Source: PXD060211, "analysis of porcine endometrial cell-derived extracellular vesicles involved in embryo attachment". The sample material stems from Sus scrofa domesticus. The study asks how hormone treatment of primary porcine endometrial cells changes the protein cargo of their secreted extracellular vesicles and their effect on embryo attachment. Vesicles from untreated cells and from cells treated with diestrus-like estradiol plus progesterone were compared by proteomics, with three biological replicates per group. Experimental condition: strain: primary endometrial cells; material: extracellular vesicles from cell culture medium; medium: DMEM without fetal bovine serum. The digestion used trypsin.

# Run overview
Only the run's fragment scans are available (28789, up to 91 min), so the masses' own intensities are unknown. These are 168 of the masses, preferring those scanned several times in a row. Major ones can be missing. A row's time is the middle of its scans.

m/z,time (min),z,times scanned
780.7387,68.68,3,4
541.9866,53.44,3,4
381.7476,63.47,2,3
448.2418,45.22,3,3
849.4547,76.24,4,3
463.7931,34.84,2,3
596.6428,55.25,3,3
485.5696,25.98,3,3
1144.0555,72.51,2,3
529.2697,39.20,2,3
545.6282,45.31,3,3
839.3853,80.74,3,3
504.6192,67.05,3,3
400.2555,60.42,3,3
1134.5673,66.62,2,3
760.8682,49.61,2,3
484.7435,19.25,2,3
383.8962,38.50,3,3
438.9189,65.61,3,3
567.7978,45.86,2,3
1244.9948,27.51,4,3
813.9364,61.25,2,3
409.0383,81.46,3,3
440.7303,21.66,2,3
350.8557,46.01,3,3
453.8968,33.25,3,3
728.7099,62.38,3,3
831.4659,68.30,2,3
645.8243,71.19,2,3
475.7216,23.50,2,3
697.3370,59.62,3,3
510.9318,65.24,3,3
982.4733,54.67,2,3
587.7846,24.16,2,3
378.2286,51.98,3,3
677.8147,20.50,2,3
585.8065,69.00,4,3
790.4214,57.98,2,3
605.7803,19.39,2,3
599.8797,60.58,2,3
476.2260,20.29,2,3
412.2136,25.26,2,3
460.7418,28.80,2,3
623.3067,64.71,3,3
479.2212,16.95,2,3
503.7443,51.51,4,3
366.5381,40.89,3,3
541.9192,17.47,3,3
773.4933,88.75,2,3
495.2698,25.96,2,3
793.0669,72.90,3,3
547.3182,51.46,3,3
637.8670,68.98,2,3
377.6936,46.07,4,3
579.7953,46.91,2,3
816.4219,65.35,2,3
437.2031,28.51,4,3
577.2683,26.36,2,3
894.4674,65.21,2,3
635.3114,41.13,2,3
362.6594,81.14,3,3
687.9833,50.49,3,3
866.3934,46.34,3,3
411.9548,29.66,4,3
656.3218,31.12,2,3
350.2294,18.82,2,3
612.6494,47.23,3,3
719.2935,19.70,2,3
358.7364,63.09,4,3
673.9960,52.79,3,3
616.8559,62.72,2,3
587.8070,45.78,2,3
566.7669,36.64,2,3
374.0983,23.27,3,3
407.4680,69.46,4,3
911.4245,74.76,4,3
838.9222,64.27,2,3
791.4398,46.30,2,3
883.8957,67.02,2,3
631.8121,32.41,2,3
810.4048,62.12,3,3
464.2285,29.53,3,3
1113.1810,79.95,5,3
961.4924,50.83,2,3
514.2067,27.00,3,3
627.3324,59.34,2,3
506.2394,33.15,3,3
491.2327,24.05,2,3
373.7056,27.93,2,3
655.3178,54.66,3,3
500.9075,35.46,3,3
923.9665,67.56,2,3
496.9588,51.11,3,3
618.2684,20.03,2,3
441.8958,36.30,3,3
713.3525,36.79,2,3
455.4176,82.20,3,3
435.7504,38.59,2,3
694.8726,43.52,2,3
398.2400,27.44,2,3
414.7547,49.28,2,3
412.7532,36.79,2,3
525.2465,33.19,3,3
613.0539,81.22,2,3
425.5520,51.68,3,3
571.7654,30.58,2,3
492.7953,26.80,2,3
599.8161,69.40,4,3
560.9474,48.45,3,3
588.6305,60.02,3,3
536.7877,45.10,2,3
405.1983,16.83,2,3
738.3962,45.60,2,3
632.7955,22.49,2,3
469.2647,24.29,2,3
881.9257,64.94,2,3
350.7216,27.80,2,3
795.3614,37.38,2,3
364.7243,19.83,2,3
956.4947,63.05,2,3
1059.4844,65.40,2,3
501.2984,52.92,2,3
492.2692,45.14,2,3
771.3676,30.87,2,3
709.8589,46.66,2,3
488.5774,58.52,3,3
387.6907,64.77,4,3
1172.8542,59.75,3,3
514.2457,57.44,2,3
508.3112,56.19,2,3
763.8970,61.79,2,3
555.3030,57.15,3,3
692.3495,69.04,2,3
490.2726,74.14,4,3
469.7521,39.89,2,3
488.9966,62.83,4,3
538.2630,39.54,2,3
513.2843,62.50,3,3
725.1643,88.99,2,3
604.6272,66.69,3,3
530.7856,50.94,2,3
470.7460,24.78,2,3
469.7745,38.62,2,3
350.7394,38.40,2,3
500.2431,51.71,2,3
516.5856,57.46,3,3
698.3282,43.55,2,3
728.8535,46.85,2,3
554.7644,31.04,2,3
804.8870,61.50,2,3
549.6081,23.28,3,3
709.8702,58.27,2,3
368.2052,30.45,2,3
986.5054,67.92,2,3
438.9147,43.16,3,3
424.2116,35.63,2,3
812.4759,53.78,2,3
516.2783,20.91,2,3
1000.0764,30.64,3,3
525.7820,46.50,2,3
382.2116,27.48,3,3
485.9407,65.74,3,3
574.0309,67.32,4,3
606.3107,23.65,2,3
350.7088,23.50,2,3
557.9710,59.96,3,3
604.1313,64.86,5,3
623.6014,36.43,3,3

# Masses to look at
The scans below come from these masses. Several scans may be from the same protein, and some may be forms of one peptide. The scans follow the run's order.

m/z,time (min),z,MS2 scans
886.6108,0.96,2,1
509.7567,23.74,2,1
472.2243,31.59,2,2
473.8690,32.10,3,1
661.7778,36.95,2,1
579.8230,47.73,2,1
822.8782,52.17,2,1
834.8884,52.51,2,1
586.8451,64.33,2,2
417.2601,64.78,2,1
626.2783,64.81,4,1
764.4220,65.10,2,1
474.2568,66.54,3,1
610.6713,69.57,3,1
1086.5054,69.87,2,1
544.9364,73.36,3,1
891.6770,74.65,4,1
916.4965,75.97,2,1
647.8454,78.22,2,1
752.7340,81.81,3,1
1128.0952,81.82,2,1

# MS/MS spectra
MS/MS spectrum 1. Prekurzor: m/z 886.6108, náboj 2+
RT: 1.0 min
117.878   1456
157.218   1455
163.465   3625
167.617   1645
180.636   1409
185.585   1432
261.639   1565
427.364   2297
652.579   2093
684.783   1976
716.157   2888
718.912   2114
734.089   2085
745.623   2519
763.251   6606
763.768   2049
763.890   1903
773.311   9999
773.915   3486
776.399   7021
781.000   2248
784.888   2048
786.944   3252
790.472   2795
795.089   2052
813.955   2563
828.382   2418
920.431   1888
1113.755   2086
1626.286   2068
Fragment assignments: none made
Proposed sequence: unidentified

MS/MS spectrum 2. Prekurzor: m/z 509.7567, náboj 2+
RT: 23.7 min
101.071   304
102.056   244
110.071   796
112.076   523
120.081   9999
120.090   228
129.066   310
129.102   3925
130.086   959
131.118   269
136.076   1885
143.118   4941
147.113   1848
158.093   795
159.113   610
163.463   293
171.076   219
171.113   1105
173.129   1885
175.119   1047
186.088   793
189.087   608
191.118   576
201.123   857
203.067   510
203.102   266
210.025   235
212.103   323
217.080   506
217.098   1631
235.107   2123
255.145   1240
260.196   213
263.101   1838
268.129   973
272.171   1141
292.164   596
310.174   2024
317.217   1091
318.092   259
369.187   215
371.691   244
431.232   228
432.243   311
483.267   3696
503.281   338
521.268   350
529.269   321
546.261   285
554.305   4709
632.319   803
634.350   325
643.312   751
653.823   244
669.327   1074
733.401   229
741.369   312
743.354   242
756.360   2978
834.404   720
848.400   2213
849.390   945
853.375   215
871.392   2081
Fragment assignments: E immonium at 102.056 | y1-H2O at 129.102 | y1-NH3 at 130.086 | a2 at 143.118 | y1 at 147.113 | b2 at 171.113 | y2 at 260.196 | y3 at 317.217 | y4 at 432.243 | y5 at 503.281 | y6 at 632.319 | y7-H2O at 743.354 | y8 at 848.400
Proposed sequence: AVSEEADGLK (0.99)
Source protein: Peptidyl-prolyl cis-trans isomerase D (PPID, A0A4X1TWD6)
Probable second peptide in the scan: FDSDAPNPR (2+, m/z 509.73): y1 at 175.119 | b2 at 263.101 | y2 at 272.171 | y4 at 483.267 | y5 at 554.305 | y6 at 669.327 | y7 at 756.360 | y8 at 871.392

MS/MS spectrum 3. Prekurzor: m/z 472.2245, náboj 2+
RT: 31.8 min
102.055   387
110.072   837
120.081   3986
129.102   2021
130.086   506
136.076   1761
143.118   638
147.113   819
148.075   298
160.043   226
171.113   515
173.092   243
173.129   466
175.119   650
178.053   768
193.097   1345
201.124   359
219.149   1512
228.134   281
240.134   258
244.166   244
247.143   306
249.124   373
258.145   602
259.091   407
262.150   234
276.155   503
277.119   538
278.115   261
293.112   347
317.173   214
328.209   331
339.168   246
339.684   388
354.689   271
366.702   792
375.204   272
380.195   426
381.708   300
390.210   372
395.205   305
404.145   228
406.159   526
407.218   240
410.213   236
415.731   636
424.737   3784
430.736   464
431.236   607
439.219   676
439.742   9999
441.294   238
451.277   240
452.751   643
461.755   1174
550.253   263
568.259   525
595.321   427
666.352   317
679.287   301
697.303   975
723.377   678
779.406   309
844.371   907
Fragment assignments: E immonium at 102.055 | F immonium at 120.081 | y1-H2O at 129.102 | y1-NH3 at 130.086 | Y immonium at 136.076 | y1 at 147.113 | a2 at 219.149 | b2 at 247.143 | y2-H2O at 258.145 | y2 at 276.155 | int. FEE at 406.159 | y3 at 439.219 | y4-H2O at 550.253 | y4 at 568.259 | y5-H2O at 679.287 | y5 at 697.303 | y6 at 844.371
Proposed sequence: VFEEYEK (0.99)
Source protein: Annexin (ANXA8, A0A8D1VJG8)

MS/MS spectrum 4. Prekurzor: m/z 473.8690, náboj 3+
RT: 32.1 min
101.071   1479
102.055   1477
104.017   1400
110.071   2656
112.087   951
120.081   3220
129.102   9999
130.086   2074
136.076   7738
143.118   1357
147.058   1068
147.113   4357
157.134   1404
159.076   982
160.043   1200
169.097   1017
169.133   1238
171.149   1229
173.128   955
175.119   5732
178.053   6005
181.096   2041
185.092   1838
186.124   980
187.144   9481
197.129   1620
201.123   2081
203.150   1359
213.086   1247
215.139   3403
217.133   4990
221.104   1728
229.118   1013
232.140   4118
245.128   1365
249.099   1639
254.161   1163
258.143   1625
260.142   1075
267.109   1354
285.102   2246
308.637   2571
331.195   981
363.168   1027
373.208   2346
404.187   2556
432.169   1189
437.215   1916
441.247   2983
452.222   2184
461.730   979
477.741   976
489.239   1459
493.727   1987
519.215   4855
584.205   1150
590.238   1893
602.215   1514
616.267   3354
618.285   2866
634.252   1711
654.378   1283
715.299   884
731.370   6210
Fragment assignments: H immonium at 110.071 | R-NH3 immonium at 112.087 | F immonium at 120.081 | y1 at 175.119 | b2-CH4SO at 221.104 | y2 at 232.140 | int. SAV at 258.143 | b2 at 285.102 | y6²⁺ at 308.637 | y4 at 404.187 | b3 at 432.169 | y5 at 519.215 | b5 at 590.238 | y6 at 616.267
Proposed sequence: M[Oxidation]HFSAVDPDGDGR (0.99)
Source protein: 45 kDa calcium-binding protein (SDF4, A0A8D1JW90)

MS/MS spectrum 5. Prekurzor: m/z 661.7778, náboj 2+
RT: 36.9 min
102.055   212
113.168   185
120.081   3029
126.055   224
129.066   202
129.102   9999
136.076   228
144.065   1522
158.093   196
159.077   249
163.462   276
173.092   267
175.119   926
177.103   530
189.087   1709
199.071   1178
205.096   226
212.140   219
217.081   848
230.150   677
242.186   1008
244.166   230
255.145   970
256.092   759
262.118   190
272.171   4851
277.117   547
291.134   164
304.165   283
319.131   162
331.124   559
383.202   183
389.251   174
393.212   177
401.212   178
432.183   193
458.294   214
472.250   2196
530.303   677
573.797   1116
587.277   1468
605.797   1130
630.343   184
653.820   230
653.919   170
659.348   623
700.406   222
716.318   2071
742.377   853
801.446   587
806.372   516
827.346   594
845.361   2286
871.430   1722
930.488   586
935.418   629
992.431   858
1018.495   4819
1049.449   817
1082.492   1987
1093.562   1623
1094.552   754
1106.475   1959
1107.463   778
Fragment assignments: E immonium at 102.055 | F immonium at 120.081 | y1-NH3 at 158.093 | int. TG at 159.077 | y1 at 175.119 | int. GF-CO at 177.103 | a2 at 189.087 | b2-H2O at 199.071 | int. GF at 205.096 | b2 at 217.081 | y2-NH3 at 255.145 | b3-H2O at 256.092 | int. GGF at 262.118 | y2 at 272.171 | int. FE at 277.117 | b4 at 331.124 | y3-H2O at 383.202 | y3 at 401.212 | y4 at 472.250 | y5 at 587.277 | y6 at 716.318 | y7-H2O at 827.346 | y7 at 845.361 | y8 at 992.431 | y9 at 1049.449 | y10 at 1106.475
Proposed sequence: DTGGFEEDAEPR (0.99)
Source protein: 45 kDa calcium-binding protein (SDF4, A0A8D1JW90)
Probable second peptide in the scan: IKFEM[Oxidation]EQNLR (2+, m/z 662.34): b2 at 242.186 | b3 at 389.251 | y4 at 530.303 | y5 at 659.348 | y7 at 935.418 | y8 at 1082.492

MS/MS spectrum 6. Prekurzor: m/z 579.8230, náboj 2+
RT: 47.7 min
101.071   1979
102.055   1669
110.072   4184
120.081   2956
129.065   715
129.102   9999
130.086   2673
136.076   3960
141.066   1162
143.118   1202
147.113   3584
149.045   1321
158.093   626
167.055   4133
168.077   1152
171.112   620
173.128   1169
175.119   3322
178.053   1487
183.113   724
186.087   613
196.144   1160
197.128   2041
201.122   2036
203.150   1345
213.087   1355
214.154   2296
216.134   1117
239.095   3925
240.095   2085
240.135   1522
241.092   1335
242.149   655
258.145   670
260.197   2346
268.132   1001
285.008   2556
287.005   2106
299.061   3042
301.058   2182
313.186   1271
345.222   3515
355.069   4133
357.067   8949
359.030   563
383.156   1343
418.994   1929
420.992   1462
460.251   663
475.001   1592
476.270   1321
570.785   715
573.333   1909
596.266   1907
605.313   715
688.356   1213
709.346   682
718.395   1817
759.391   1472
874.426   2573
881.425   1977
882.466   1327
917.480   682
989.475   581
Fragment assignments: a1 at 101.071 | E immonium at 102.055 | y1-H2O at 129.102 | y1-NH3 at 130.086 | y1 at 147.113 | a2 at 214.154 | b2 at 242.149 | y2 at 260.197 | b3 at 313.186 | y4 at 476.270 | y5 at 605.313 | y6 at 718.395 | b8-H2O at 881.425
Proposed sequence: QLAQIETDLK (0.99)
Source protein: V-type proton ATPase subunit C (A0A4X1UDP6)

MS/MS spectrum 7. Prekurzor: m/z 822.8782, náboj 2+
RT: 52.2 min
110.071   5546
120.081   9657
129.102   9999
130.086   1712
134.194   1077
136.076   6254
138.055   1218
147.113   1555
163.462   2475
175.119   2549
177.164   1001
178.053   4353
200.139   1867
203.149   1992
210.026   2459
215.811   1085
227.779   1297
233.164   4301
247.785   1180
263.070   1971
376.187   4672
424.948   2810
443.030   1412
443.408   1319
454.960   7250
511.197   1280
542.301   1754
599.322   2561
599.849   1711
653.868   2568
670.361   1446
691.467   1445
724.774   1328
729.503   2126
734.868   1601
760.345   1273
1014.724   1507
Fragment assignments: none made
Proposed sequence: no peptide assigned

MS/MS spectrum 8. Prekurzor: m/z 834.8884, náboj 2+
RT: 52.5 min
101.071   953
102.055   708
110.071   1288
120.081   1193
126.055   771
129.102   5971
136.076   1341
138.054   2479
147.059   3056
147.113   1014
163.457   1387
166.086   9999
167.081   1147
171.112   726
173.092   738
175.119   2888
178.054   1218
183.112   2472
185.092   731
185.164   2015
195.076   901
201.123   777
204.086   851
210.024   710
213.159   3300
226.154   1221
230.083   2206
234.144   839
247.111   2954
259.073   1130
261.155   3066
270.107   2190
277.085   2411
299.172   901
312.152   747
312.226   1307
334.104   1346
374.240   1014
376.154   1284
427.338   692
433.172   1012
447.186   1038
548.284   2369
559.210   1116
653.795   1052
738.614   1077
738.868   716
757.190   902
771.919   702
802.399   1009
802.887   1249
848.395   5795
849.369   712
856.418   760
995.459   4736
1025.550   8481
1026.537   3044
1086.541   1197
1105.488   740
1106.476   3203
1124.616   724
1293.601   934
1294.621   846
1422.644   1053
Fragment assignments: Q immonium at 101.071 | E immonium at 102.055 | F immonium at 120.081 | y1-H2O at 129.102 | y1 at 147.113 | b2-CH4SO at 183.112 | b2 at 247.111 | y2 at 261.155 | int. GLQ at 299.172 | b3-CH4SO at 312.152 | int. M[+15.9949]EG at 334.104 | y3 at 374.240 | b3 at 376.154 | b4 at 433.172 | int. M[+15.9949]EGL at 447.186 | y4 at 548.284 | precursor-CH4SO²⁺ at 802.887 | y7 at 848.395 | y8 at 995.459 | y9-H2O at 1105.488 | y9-NH3 at 1106.476 | y11 at 1293.601 | y12 at 1422.644
Proposed sequence: VM[+15.9949]EGLQFGNEC[+71.0371]LNK (0.90)
Source protein: Charged multivesicular body protein 6 (CHMP6, A0A4X1UBE5)

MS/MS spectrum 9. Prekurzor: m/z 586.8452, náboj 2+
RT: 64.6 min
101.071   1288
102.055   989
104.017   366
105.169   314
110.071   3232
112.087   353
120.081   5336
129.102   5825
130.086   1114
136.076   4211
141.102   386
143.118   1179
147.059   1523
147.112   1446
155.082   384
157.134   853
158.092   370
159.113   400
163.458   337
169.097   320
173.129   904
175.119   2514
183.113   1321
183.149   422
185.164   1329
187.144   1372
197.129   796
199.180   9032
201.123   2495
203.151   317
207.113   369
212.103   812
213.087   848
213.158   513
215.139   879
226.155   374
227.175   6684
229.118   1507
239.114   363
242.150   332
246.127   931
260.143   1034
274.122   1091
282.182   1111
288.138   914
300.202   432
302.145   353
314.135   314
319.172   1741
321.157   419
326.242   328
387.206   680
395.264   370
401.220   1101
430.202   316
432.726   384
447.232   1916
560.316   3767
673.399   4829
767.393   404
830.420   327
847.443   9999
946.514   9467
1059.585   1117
Fragment assignments: Q immonium at 101.071 | R-NH3 immonium at 112.087 | y1-NH3 at 158.092 | y1 at 175.119 | int. LV-CO at 185.164 | a2 at 199.180 | int. LV at 213.158 | b2 at 227.175 | int. LQ at 242.150 | int. VC[+71.0371]-CO at 246.127 | int. C[+71.0371]L-CO at 260.143 | int. VC[+71.0371] at 274.122 | int. C[+71.0371]L at 288.138 | y3-NH3 at 302.145 | y3 at 319.172 | b3 at 326.242 | int. LVC[+71.0371] at 387.206 | int. C[+71.0371]LL at 401.220 | y4-NH3 at 430.202 | y4 at 447.232 | y5 at 560.316 | y6 at 673.399 | y7-NH3 at 830.420 | y7 at 847.443 | y8 at 946.514
Proposed sequence: ILVC[+71.0371]LLQGSR (0.90)
Source protein: Annexin (ANXA8, A0A8D1VJG8)

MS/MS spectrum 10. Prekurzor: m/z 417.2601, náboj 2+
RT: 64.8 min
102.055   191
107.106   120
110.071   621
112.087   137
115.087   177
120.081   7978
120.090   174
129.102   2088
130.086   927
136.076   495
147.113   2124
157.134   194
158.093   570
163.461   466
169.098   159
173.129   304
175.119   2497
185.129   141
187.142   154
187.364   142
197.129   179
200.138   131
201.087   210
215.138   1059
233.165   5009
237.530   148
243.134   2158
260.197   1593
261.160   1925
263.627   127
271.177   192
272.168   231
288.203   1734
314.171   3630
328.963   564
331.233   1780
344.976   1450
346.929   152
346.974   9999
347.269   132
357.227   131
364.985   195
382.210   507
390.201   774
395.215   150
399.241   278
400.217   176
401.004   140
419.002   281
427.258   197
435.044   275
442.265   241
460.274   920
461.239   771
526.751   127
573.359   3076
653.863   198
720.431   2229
Fragment assignments: E immonium at 102.055 | F immonium at 120.081 | y1-H2O at 129.102 | y1-NH3 at 130.086 | y1 at 147.113 | int. AL-CO at 157.134 | int. AL at 185.129 | int. EA at 201.087 | int. LE-CO at 215.138 | a2 at 233.165 | int. LE at 243.134 | y2 at 260.197 | b2 at 261.160 | int. LEA at 314.171 | y3 at 331.233 | int. FLE at 390.201 | y4-H2O at 442.265 | y4 at 460.274 | int. FLEA at 461.239 | y5 at 573.359 | y6 at 720.431
Proposed sequence: LFLEALK (0.50) / LFIEALK (0.50)
Leucine and isoleucine cannot be told apart here.
Source protein: Zinc finger protein 618 (A0A480KHC9)

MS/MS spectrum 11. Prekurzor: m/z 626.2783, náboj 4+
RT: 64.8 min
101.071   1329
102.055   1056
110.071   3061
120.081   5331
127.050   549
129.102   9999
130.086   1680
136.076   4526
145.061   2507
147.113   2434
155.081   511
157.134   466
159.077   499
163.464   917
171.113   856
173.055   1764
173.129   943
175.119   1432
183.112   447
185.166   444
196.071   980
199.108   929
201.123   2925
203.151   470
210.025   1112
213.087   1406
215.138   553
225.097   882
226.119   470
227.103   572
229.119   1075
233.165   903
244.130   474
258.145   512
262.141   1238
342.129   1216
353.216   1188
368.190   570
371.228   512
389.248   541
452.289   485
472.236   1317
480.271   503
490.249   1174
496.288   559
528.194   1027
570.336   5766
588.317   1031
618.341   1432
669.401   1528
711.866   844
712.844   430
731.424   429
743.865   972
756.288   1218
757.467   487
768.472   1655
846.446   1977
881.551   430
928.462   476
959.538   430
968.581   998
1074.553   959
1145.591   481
Fragment assignments: E immonium at 102.055 | H immonium at 110.071 | F immonium at 120.081 | y1-H2O at 129.102 | y1-NH3 at 130.086 | a2 at 145.061 | y1 at 147.113 | b2 at 173.055 | y2-H2O at 244.130 | y2 at 262.141 | int. PED at 342.129 | y4-H2O at 472.236 | y8²⁺ at 480.271 | y4 at 490.249 | int. PEDAD at 528.194 | y5 at 618.341 | y6 at 731.424 | y13²⁺ at 743.865 | y7 at 846.446 | y8 at 959.538 | y9 at 1074.553 | y10 at 1145.591
Proposed sequence: DGSGDSHPDFPEDADIDLKDIDK selected as M+1 (0.99)
Source protein: Peptidyl-prolyl cis-trans isomerase D (PPID, A0A4X1TWD6)

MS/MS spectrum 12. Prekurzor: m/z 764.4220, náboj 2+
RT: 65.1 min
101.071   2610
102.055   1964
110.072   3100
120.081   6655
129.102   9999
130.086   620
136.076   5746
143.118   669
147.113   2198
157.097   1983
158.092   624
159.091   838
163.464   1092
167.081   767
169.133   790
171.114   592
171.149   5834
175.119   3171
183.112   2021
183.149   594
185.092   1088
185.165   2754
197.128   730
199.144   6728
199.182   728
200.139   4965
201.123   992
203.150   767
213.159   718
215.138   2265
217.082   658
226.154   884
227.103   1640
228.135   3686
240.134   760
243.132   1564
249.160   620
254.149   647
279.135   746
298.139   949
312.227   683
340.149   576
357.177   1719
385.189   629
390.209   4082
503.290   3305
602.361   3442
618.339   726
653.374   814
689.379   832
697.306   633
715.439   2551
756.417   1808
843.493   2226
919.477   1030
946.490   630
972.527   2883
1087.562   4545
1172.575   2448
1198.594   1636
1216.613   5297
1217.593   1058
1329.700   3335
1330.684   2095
Fragment assignments: Q immonium at 101.071 | E immonium at 102.055 | y1-NH3 at 158.092 | a2 at 171.149 | y1 at 175.119 | b2 at 199.144 | b3 at 312.227 | y4 at 390.209 | y5 at 503.290 | y6 at 602.361 | y7 at 715.439 | y8 at 843.493 | y10 at 1087.562 | y11-H2O at 1198.594 | y11 at 1216.613 | y12 at 1329.700
Proposed sequence: VVIEDEQLVLGASR (0.99)
Source protein: Twinfilin actin binding protein 2 (TWF2, A0A5G2Q7I8)

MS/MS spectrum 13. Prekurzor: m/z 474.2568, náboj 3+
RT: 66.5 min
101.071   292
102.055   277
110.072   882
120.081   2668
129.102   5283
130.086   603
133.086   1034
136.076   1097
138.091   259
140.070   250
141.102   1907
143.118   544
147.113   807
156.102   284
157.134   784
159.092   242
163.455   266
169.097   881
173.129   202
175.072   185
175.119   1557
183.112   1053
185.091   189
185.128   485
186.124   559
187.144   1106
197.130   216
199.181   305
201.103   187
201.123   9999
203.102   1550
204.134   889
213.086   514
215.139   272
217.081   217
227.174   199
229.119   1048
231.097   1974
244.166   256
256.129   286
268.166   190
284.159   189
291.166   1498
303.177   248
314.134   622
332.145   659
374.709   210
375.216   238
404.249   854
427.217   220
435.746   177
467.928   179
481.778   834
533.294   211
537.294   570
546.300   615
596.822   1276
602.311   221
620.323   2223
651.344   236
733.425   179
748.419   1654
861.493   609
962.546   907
Fragment assignments: E immonium at 102.055 | y1-H2O at 129.102 | y1-NH3 at 130.086 | y1 at 147.113 | y2-H2O at 186.124 | int. LT-CO at 187.144 | int. LT-H2O at 197.130 | a2 at 201.123 | int. TE-CO at 203.102 | y2 at 204.134 | int. TE-H2O at 213.086 | int. LT at 215.139 | int. SE at 217.081 | b2 at 229.119 | int. TE at 231.097 | y3 at 291.166 | int. TET-H2O at 314.134 | int. TET at 332.145 | y7²⁺ at 374.709 | y4 at 404.249 | y9²⁺ at 481.778 | y5 at 533.294 | y10-H2O²⁺ at 537.294 | y10²⁺ at 546.300 | y11²⁺ at 596.822 | y6-H2O at 602.311 | y6 at 620.323 | y7 at 748.419 | y8 at 861.493 | y9 at 962.546
Proposed sequence: DLTETLKSELSGK (0.99)
Source protein: Annexin (ANXA8, A0A8D1VJG8)

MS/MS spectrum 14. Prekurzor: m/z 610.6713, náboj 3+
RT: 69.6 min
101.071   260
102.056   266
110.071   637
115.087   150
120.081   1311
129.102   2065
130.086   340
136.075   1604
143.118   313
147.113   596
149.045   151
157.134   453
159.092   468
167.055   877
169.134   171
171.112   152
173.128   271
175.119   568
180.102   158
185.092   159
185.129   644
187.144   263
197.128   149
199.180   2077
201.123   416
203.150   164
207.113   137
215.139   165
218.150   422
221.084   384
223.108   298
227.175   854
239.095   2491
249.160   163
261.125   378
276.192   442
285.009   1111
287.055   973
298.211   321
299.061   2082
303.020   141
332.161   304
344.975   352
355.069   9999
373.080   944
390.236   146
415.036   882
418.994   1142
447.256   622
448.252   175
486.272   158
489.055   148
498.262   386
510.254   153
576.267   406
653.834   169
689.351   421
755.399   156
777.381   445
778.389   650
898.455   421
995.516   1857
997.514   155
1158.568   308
Fragment assignments: E immonium at 102.056 | y1-H2O at 129.102 | y1-NH3 at 130.086 | Y immonium at 136.075 | y1 at 147.113 | a2 at 199.180 | y2-NH3 at 201.123 | y2 at 218.150 | b2 at 227.175 | int. IIA at 298.211 | int. ALM[Oxidation] at 332.161 | int. PPYK at 486.272 | y8²⁺ at 498.262 | y4 at 510.254 | y8 at 995.516
Proposed sequence: LIIALM[Oxidation]YPPYKYEAK selected as M+1 (0.95)
Source protein: Annexin (ANXA8, A0A8D1VJG8)

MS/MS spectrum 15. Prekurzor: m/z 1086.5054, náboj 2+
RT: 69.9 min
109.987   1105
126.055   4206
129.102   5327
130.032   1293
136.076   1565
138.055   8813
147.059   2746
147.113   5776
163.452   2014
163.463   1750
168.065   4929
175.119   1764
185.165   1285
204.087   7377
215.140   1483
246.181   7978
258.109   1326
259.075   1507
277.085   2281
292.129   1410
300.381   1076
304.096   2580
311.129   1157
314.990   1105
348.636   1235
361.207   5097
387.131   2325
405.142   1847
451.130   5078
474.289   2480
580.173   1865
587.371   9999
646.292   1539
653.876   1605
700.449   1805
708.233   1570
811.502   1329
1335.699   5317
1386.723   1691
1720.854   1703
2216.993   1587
Fragment assignments: y1-H2O at 129.102 | Y immonium at 136.076 | a1 at 147.059 | y1 at 147.113 | y2 at 246.181 | int. EQ at 258.109 | int. EM[+15.9949]-H2O at 259.075 | int. EM[+15.9949] at 277.085 | int. YQ at 292.129 | b2 at 304.096 | y3 at 361.207 | b3-CH4SO at 387.131 | int. M[+15.9949]EQ at 405.142 | b3 at 451.130 | y4 at 474.289 | b4 at 580.173 | y5 at 587.371 | y6 at 700.449 | b5 at 708.233 | y7-NH3 at 811.502 | y11 at 1335.699 | y14 at 1720.854
Proposed sequence: C[+71.0371]EM[+15.9949]EQQSQEYQILLDVK selected as M+1 (0.90)
Source protein: Keratin, type I cytoskeletal 16 (KRT16, P08779, Homo sapiens) (or a close relative), a common contaminant

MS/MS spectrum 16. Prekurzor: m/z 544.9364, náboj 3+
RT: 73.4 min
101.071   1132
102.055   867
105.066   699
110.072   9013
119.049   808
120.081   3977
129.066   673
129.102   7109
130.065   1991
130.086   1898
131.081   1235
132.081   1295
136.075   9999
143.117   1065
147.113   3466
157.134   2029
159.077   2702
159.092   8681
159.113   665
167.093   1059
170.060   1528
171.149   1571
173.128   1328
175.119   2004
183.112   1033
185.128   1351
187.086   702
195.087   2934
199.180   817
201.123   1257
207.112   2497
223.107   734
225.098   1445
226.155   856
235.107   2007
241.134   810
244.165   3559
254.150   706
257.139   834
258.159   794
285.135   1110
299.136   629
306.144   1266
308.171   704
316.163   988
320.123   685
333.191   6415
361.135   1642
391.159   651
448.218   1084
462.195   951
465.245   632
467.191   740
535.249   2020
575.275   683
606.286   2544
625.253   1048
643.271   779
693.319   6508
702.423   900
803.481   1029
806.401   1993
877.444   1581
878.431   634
Fragment assignments: y1-H2O at 129.102 | y1-NH3 at 130.086 | int. AS-CO at 131.081 | Y immonium at 136.075 | y1 at 147.113 | int. LA-CO at 157.134 | int. AS at 159.077 | W immonium at 159.092 | int. LS-CO at 173.128 | int. LS-H2O at 183.112 | int. LA at 185.128 | int. LS at 201.123 | a2 at 207.112 | b2 at 235.107 | b3 at 306.144 | y2-NH3 at 316.163 | y2 at 333.191 | int. SASD at 361.135 | y3 at 448.218 | b5-H2O at 462.195 | y4 at 535.249 | y5 at 606.286 | b6 at 643.271 | y6 at 693.319 | y7 at 806.401 | y8 at 877.444
Proposed sequence: YAASSYLALSASDWK (0.99)
Source protein: Ig lambda chain C region (P01846)

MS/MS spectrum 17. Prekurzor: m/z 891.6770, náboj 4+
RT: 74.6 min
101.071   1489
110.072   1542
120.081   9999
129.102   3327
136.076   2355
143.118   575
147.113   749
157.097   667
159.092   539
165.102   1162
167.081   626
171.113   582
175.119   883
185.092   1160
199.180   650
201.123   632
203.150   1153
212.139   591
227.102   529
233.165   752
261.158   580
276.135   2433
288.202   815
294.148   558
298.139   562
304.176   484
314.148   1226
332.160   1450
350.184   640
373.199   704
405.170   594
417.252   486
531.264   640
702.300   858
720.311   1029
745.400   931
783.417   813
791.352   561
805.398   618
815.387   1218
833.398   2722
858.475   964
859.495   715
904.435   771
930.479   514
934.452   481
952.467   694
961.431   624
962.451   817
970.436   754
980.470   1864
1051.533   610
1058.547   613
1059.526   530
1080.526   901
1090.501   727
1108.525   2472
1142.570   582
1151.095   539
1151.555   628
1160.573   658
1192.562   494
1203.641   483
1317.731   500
Fragment assignments: none made
Proposed sequence: none found

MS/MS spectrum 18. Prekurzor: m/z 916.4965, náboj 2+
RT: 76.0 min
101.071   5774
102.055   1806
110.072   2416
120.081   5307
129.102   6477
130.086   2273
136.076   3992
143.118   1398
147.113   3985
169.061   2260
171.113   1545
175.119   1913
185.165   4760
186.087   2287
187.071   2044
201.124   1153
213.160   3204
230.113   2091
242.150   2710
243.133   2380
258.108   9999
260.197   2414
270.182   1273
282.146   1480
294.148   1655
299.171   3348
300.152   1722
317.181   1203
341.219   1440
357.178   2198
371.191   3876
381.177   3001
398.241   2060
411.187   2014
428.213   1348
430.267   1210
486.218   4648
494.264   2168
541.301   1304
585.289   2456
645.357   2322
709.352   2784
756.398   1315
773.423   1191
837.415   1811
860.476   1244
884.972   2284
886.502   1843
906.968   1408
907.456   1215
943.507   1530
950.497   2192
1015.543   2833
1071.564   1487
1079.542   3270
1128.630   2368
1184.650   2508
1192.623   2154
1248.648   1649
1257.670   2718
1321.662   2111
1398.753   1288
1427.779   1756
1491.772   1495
Fragment assignments: Q immonium at 101.071 | E immonium at 102.055 | y1-H2O at 129.102 | y1-NH3 at 130.086 | y1 at 147.113 | a2 at 185.165 | b2 at 213.160 | y2 at 294.148 | int. LQG at 299.171 | y3-CH4SO at 317.181 | b3 at 341.219 | int. ELQ at 371.191 | y3 at 381.177 | b4 at 398.241 | int. QGLE at 428.213 | y4-CH4SO at 430.267 | y4 at 494.264 | y6-CH4SO at 645.357 | y6 at 709.352 | y7 at 837.415 | y8-CH4SO at 886.502 | y8 at 950.497 | y9-CH4SO at 1015.543 | y9 at 1079.542 | y10-CH4SO at 1128.630 | y10 at 1192.623 | y11-CH4SO at 1257.670 | y11 at 1321.662 | y13-CH4SO at 1427.779 | y13 at 1491.772
Proposed sequence: VLQGLEIELQSQLSM[Oxidation]K (0.99)
Source protein: Keratin, type I cytoskeletal 16 (KRT16, P08779, Homo sapiens) (or a close relative), a common contaminant

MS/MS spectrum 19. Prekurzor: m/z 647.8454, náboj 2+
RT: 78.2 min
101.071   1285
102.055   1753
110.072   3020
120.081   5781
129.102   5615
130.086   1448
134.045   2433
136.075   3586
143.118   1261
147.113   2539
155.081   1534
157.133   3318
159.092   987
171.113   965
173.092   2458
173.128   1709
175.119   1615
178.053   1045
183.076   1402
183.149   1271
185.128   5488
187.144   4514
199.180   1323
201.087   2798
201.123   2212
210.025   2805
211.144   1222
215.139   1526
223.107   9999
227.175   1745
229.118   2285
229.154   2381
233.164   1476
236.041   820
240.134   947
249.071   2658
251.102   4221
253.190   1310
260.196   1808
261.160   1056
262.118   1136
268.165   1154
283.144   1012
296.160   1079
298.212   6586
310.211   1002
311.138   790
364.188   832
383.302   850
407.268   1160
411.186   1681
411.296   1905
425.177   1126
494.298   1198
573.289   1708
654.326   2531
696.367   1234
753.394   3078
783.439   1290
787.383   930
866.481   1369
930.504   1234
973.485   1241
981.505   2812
Fragment assignments: F immonium at 120.081 | y1-H2O at 129.102 | y1-NH3 at 130.086 | Y immonium at 136.075 | y1 at 147.113 | a2 at 223.107 | y2-NH3 at 229.154 | b2 at 251.102 | b3 at 364.188 | y6 at 783.439 | y7 at 930.504
Proposed sequence: SYLFYFNIVK selected as M+1 (0.55) / FYHPELTFLK (0.05) / other (0.40)
More than one peptide fits the precursor and some of the fragments.
Source protein: Choline transporter-like protein 2 (SLC44A2, F1S584), if the peptide is right

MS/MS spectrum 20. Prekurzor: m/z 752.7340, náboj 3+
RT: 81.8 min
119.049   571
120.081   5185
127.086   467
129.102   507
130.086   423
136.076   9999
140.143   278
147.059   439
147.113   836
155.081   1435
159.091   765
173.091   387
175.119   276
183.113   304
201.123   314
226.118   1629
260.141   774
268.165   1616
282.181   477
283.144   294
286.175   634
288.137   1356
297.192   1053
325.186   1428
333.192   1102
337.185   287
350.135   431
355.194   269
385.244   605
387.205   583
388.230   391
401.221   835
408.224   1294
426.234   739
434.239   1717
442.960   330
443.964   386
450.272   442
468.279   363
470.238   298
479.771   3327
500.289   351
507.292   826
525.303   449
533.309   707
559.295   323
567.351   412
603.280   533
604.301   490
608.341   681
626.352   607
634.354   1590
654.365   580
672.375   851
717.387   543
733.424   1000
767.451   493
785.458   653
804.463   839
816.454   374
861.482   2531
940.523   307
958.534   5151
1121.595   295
Fragment assignments: F immonium at 120.081 | y1-H2O at 129.102 | y1-NH3 at 130.086 | Y immonium at 136.076 | y1 at 147.113 | b2-H2O at 155.081 | W immonium at 159.091 | b2 at 173.091 | int. IS-H2O at 183.113 | int. IS at 201.123 | int. PGA at 226.118 | int. C[+71.0371]L-CO at 260.141 | b3-H2O at 268.165 | b3 at 286.175 | int. C[+71.0371]L at 288.137 | int. PGAV at 325.186 | y2 at 333.192 | int. SDF at 350.135 | b4 at 385.244 | int. LVC[+71.0371] at 387.205 | int. C[+71.0371]LI at 401.221 | int. PGAVT at 426.234 | y3 at 434.239 | y9²⁺ at 479.771 | int. LVC[+71.0371]L at 500.289 | int. PGAVTV at 525.303 | y4 at 533.309 | b5 at 559.295 | y5 at 634.354 | b6-H2O at 654.365 | b6 at 672.375 | y6 at 733.424 | b7-H2O at 767.451 | b7 at 785.458 | y7 at 804.463 | y8 at 861.482 | y9-H2O at 940.523 | y9 at 958.534 | y10 at 1121.595
Proposed sequence: ATLVC[+71.0371]LISDFYPGAVTVTWK selected as M+1 (0.90)
Source protein: Ig lambda chain C region (P01846)

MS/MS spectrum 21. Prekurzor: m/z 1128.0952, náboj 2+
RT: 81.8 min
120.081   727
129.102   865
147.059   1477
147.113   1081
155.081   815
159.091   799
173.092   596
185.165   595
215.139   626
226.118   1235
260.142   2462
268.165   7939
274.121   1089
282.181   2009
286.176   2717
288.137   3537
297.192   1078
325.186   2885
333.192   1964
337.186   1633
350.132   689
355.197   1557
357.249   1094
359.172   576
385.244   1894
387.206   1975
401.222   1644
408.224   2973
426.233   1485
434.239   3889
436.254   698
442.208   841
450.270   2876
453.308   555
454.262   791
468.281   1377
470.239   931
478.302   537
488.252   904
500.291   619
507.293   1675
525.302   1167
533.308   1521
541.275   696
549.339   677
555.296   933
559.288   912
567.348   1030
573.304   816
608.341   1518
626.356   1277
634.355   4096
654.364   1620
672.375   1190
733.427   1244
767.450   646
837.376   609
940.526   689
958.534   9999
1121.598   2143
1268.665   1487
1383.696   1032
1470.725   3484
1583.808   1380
Fragment assignments: F immonium at 120.081 | y1-H2O at 129.102 | y1 at 147.113 | b2-H2O at 155.081 | W immonium at 159.091 | b2 at 173.092 | int. TL at 215.139 | int. PGA at 226.118 | int. C[+71.0371]L-CO at 260.142 | b3-H2O at 268.165 | int. VC[+71.0371] at 274.121 | b3 at 286.176 | int. C[+71.0371]L at 288.137 | int. PGAV at 325.186 | y2 at 333.192 | int. SDF at 350.132 | a4 at 357.249 | b4 at 385.244 | int. LVC[+71.0371] at 387.206 | int. C[+71.0371]LI at 401.222 | int. PGAVT at 426.233 | y3 at 434.239 | int. TLVC[+71.0371] at 488.252 | int. LVC[+71.0371]L at 500.291 | int. PGAVTV at 525.302 | y4 at 533.308 | b5-H2O at 541.275 | b5 at 559.288 | y5 at 634.355 | b6-H2O at 654.364 | b6 at 672.375 | y6 at 733.427 | b7-H2O at 767.450 | y9-H2O at 940.526 | y9 at 958.534 | y10 at 1121.598 | y11 at 1268.665 | y12 at 1383.696 | y13 at 1470.725 | y14 at 1583.808
Proposed sequence: ATLVC[+71.0371]LISDFYPGAVTVTWK (0.90)
Source protein: Ig lambda chain C region (P01846)

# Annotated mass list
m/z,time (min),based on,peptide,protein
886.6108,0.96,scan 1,no label,-
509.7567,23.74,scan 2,AVSEEADGLK,PPID
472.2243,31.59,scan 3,VFEEYEK,ANXA8
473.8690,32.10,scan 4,M[Oxidation]HFSAVDPDGDGR,SDF4
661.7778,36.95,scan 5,DTGGFEEDAEPR,SDF4
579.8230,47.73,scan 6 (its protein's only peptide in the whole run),QLAQIETDLK,V-type proton ATPase subunit C (A0A4X1UDP6) (rests on one peptide)
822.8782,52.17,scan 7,no label,-
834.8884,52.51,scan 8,VM[+15.9949]EGLQFGNEC[+71.0371]LNK,CHMP6
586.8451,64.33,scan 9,ILVC[+71.0371]LLQGSR,ANXA8
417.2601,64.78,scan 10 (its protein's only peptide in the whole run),LFLEALK (I or L uncertain),Zinc finger protein 618 (A0A480KHC9) (rests on one peptide)
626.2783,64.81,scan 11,DGSGDSHPDFPEDADIDLKDIDK selected as M+1,PPID
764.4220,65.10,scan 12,VVIEDEQLVLGASR,TWF2
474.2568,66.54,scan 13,DLTETLKSELSGK,ANXA8
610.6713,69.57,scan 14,LIIALM[Oxidation]YPPYKYEAK selected as M+1,ANXA8
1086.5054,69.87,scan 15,C[+71.0371]EM[+15.9949]EQQSQEYQILLDVK selected as M+1,"KRT16 of Homo sapiens (or a close relative), a contaminant"
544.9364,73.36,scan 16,YAASSYLALSASDWK,Ig lambda chain C region (P01846)
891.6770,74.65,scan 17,no label,-
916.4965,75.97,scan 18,VLQGLEIELQSQLSM[Oxidation]K,"KRT16 of Homo sapiens (or a close relative), a contaminant"
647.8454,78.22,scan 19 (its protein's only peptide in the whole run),SYLFYFNIVK selected as M+1 (uncertain),"SLC44A2, if the peptide is right (rests on one peptide)"
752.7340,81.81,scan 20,ATLVC[+71.0371]LISDFYPGAVTVTWK selected as M+1,Ig lambda chain C region (P01846)
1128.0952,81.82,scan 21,ATLVC[+71.0371]LISDFYPGAVTVTWK,Ig lambda chain C region (P01846)

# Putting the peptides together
- Scans 2 and 11: 2 peptides of Peptidyl-prolyl cis-trans isomerase D (PPID, A0A4X1TWD6). These scans cover residues 196-218 and 258-267 of its 371 residues.
- Scans 3, 9, 13 and 14: 4 peptides of Annexin (ANXA8, A0A8D1VJG8). These scans cover residues 97-109, 113-127, 185-194 and 243-249 of its 354 residues.
- Scans 4 and 5: 2 peptides of 45 kDa calcium-binding protein (SDF4, A0A8D1JW90). These scans cover residues 202-213 and 260-272 of its 478 residues.
- Scans 15 and 18: 2 peptides of Keratin, type I cytoskeletal 16 (KRT16, P08779, Homo sapiens), a common contaminant. These scans cover residues 339-354 and 391-407 of its 473 residues.
- Scans 16, 20 and 21: 2 peptides of Ig lambda chain C region (P01846). These scans cover residues 23-42 and 65-79 of its 105 residues.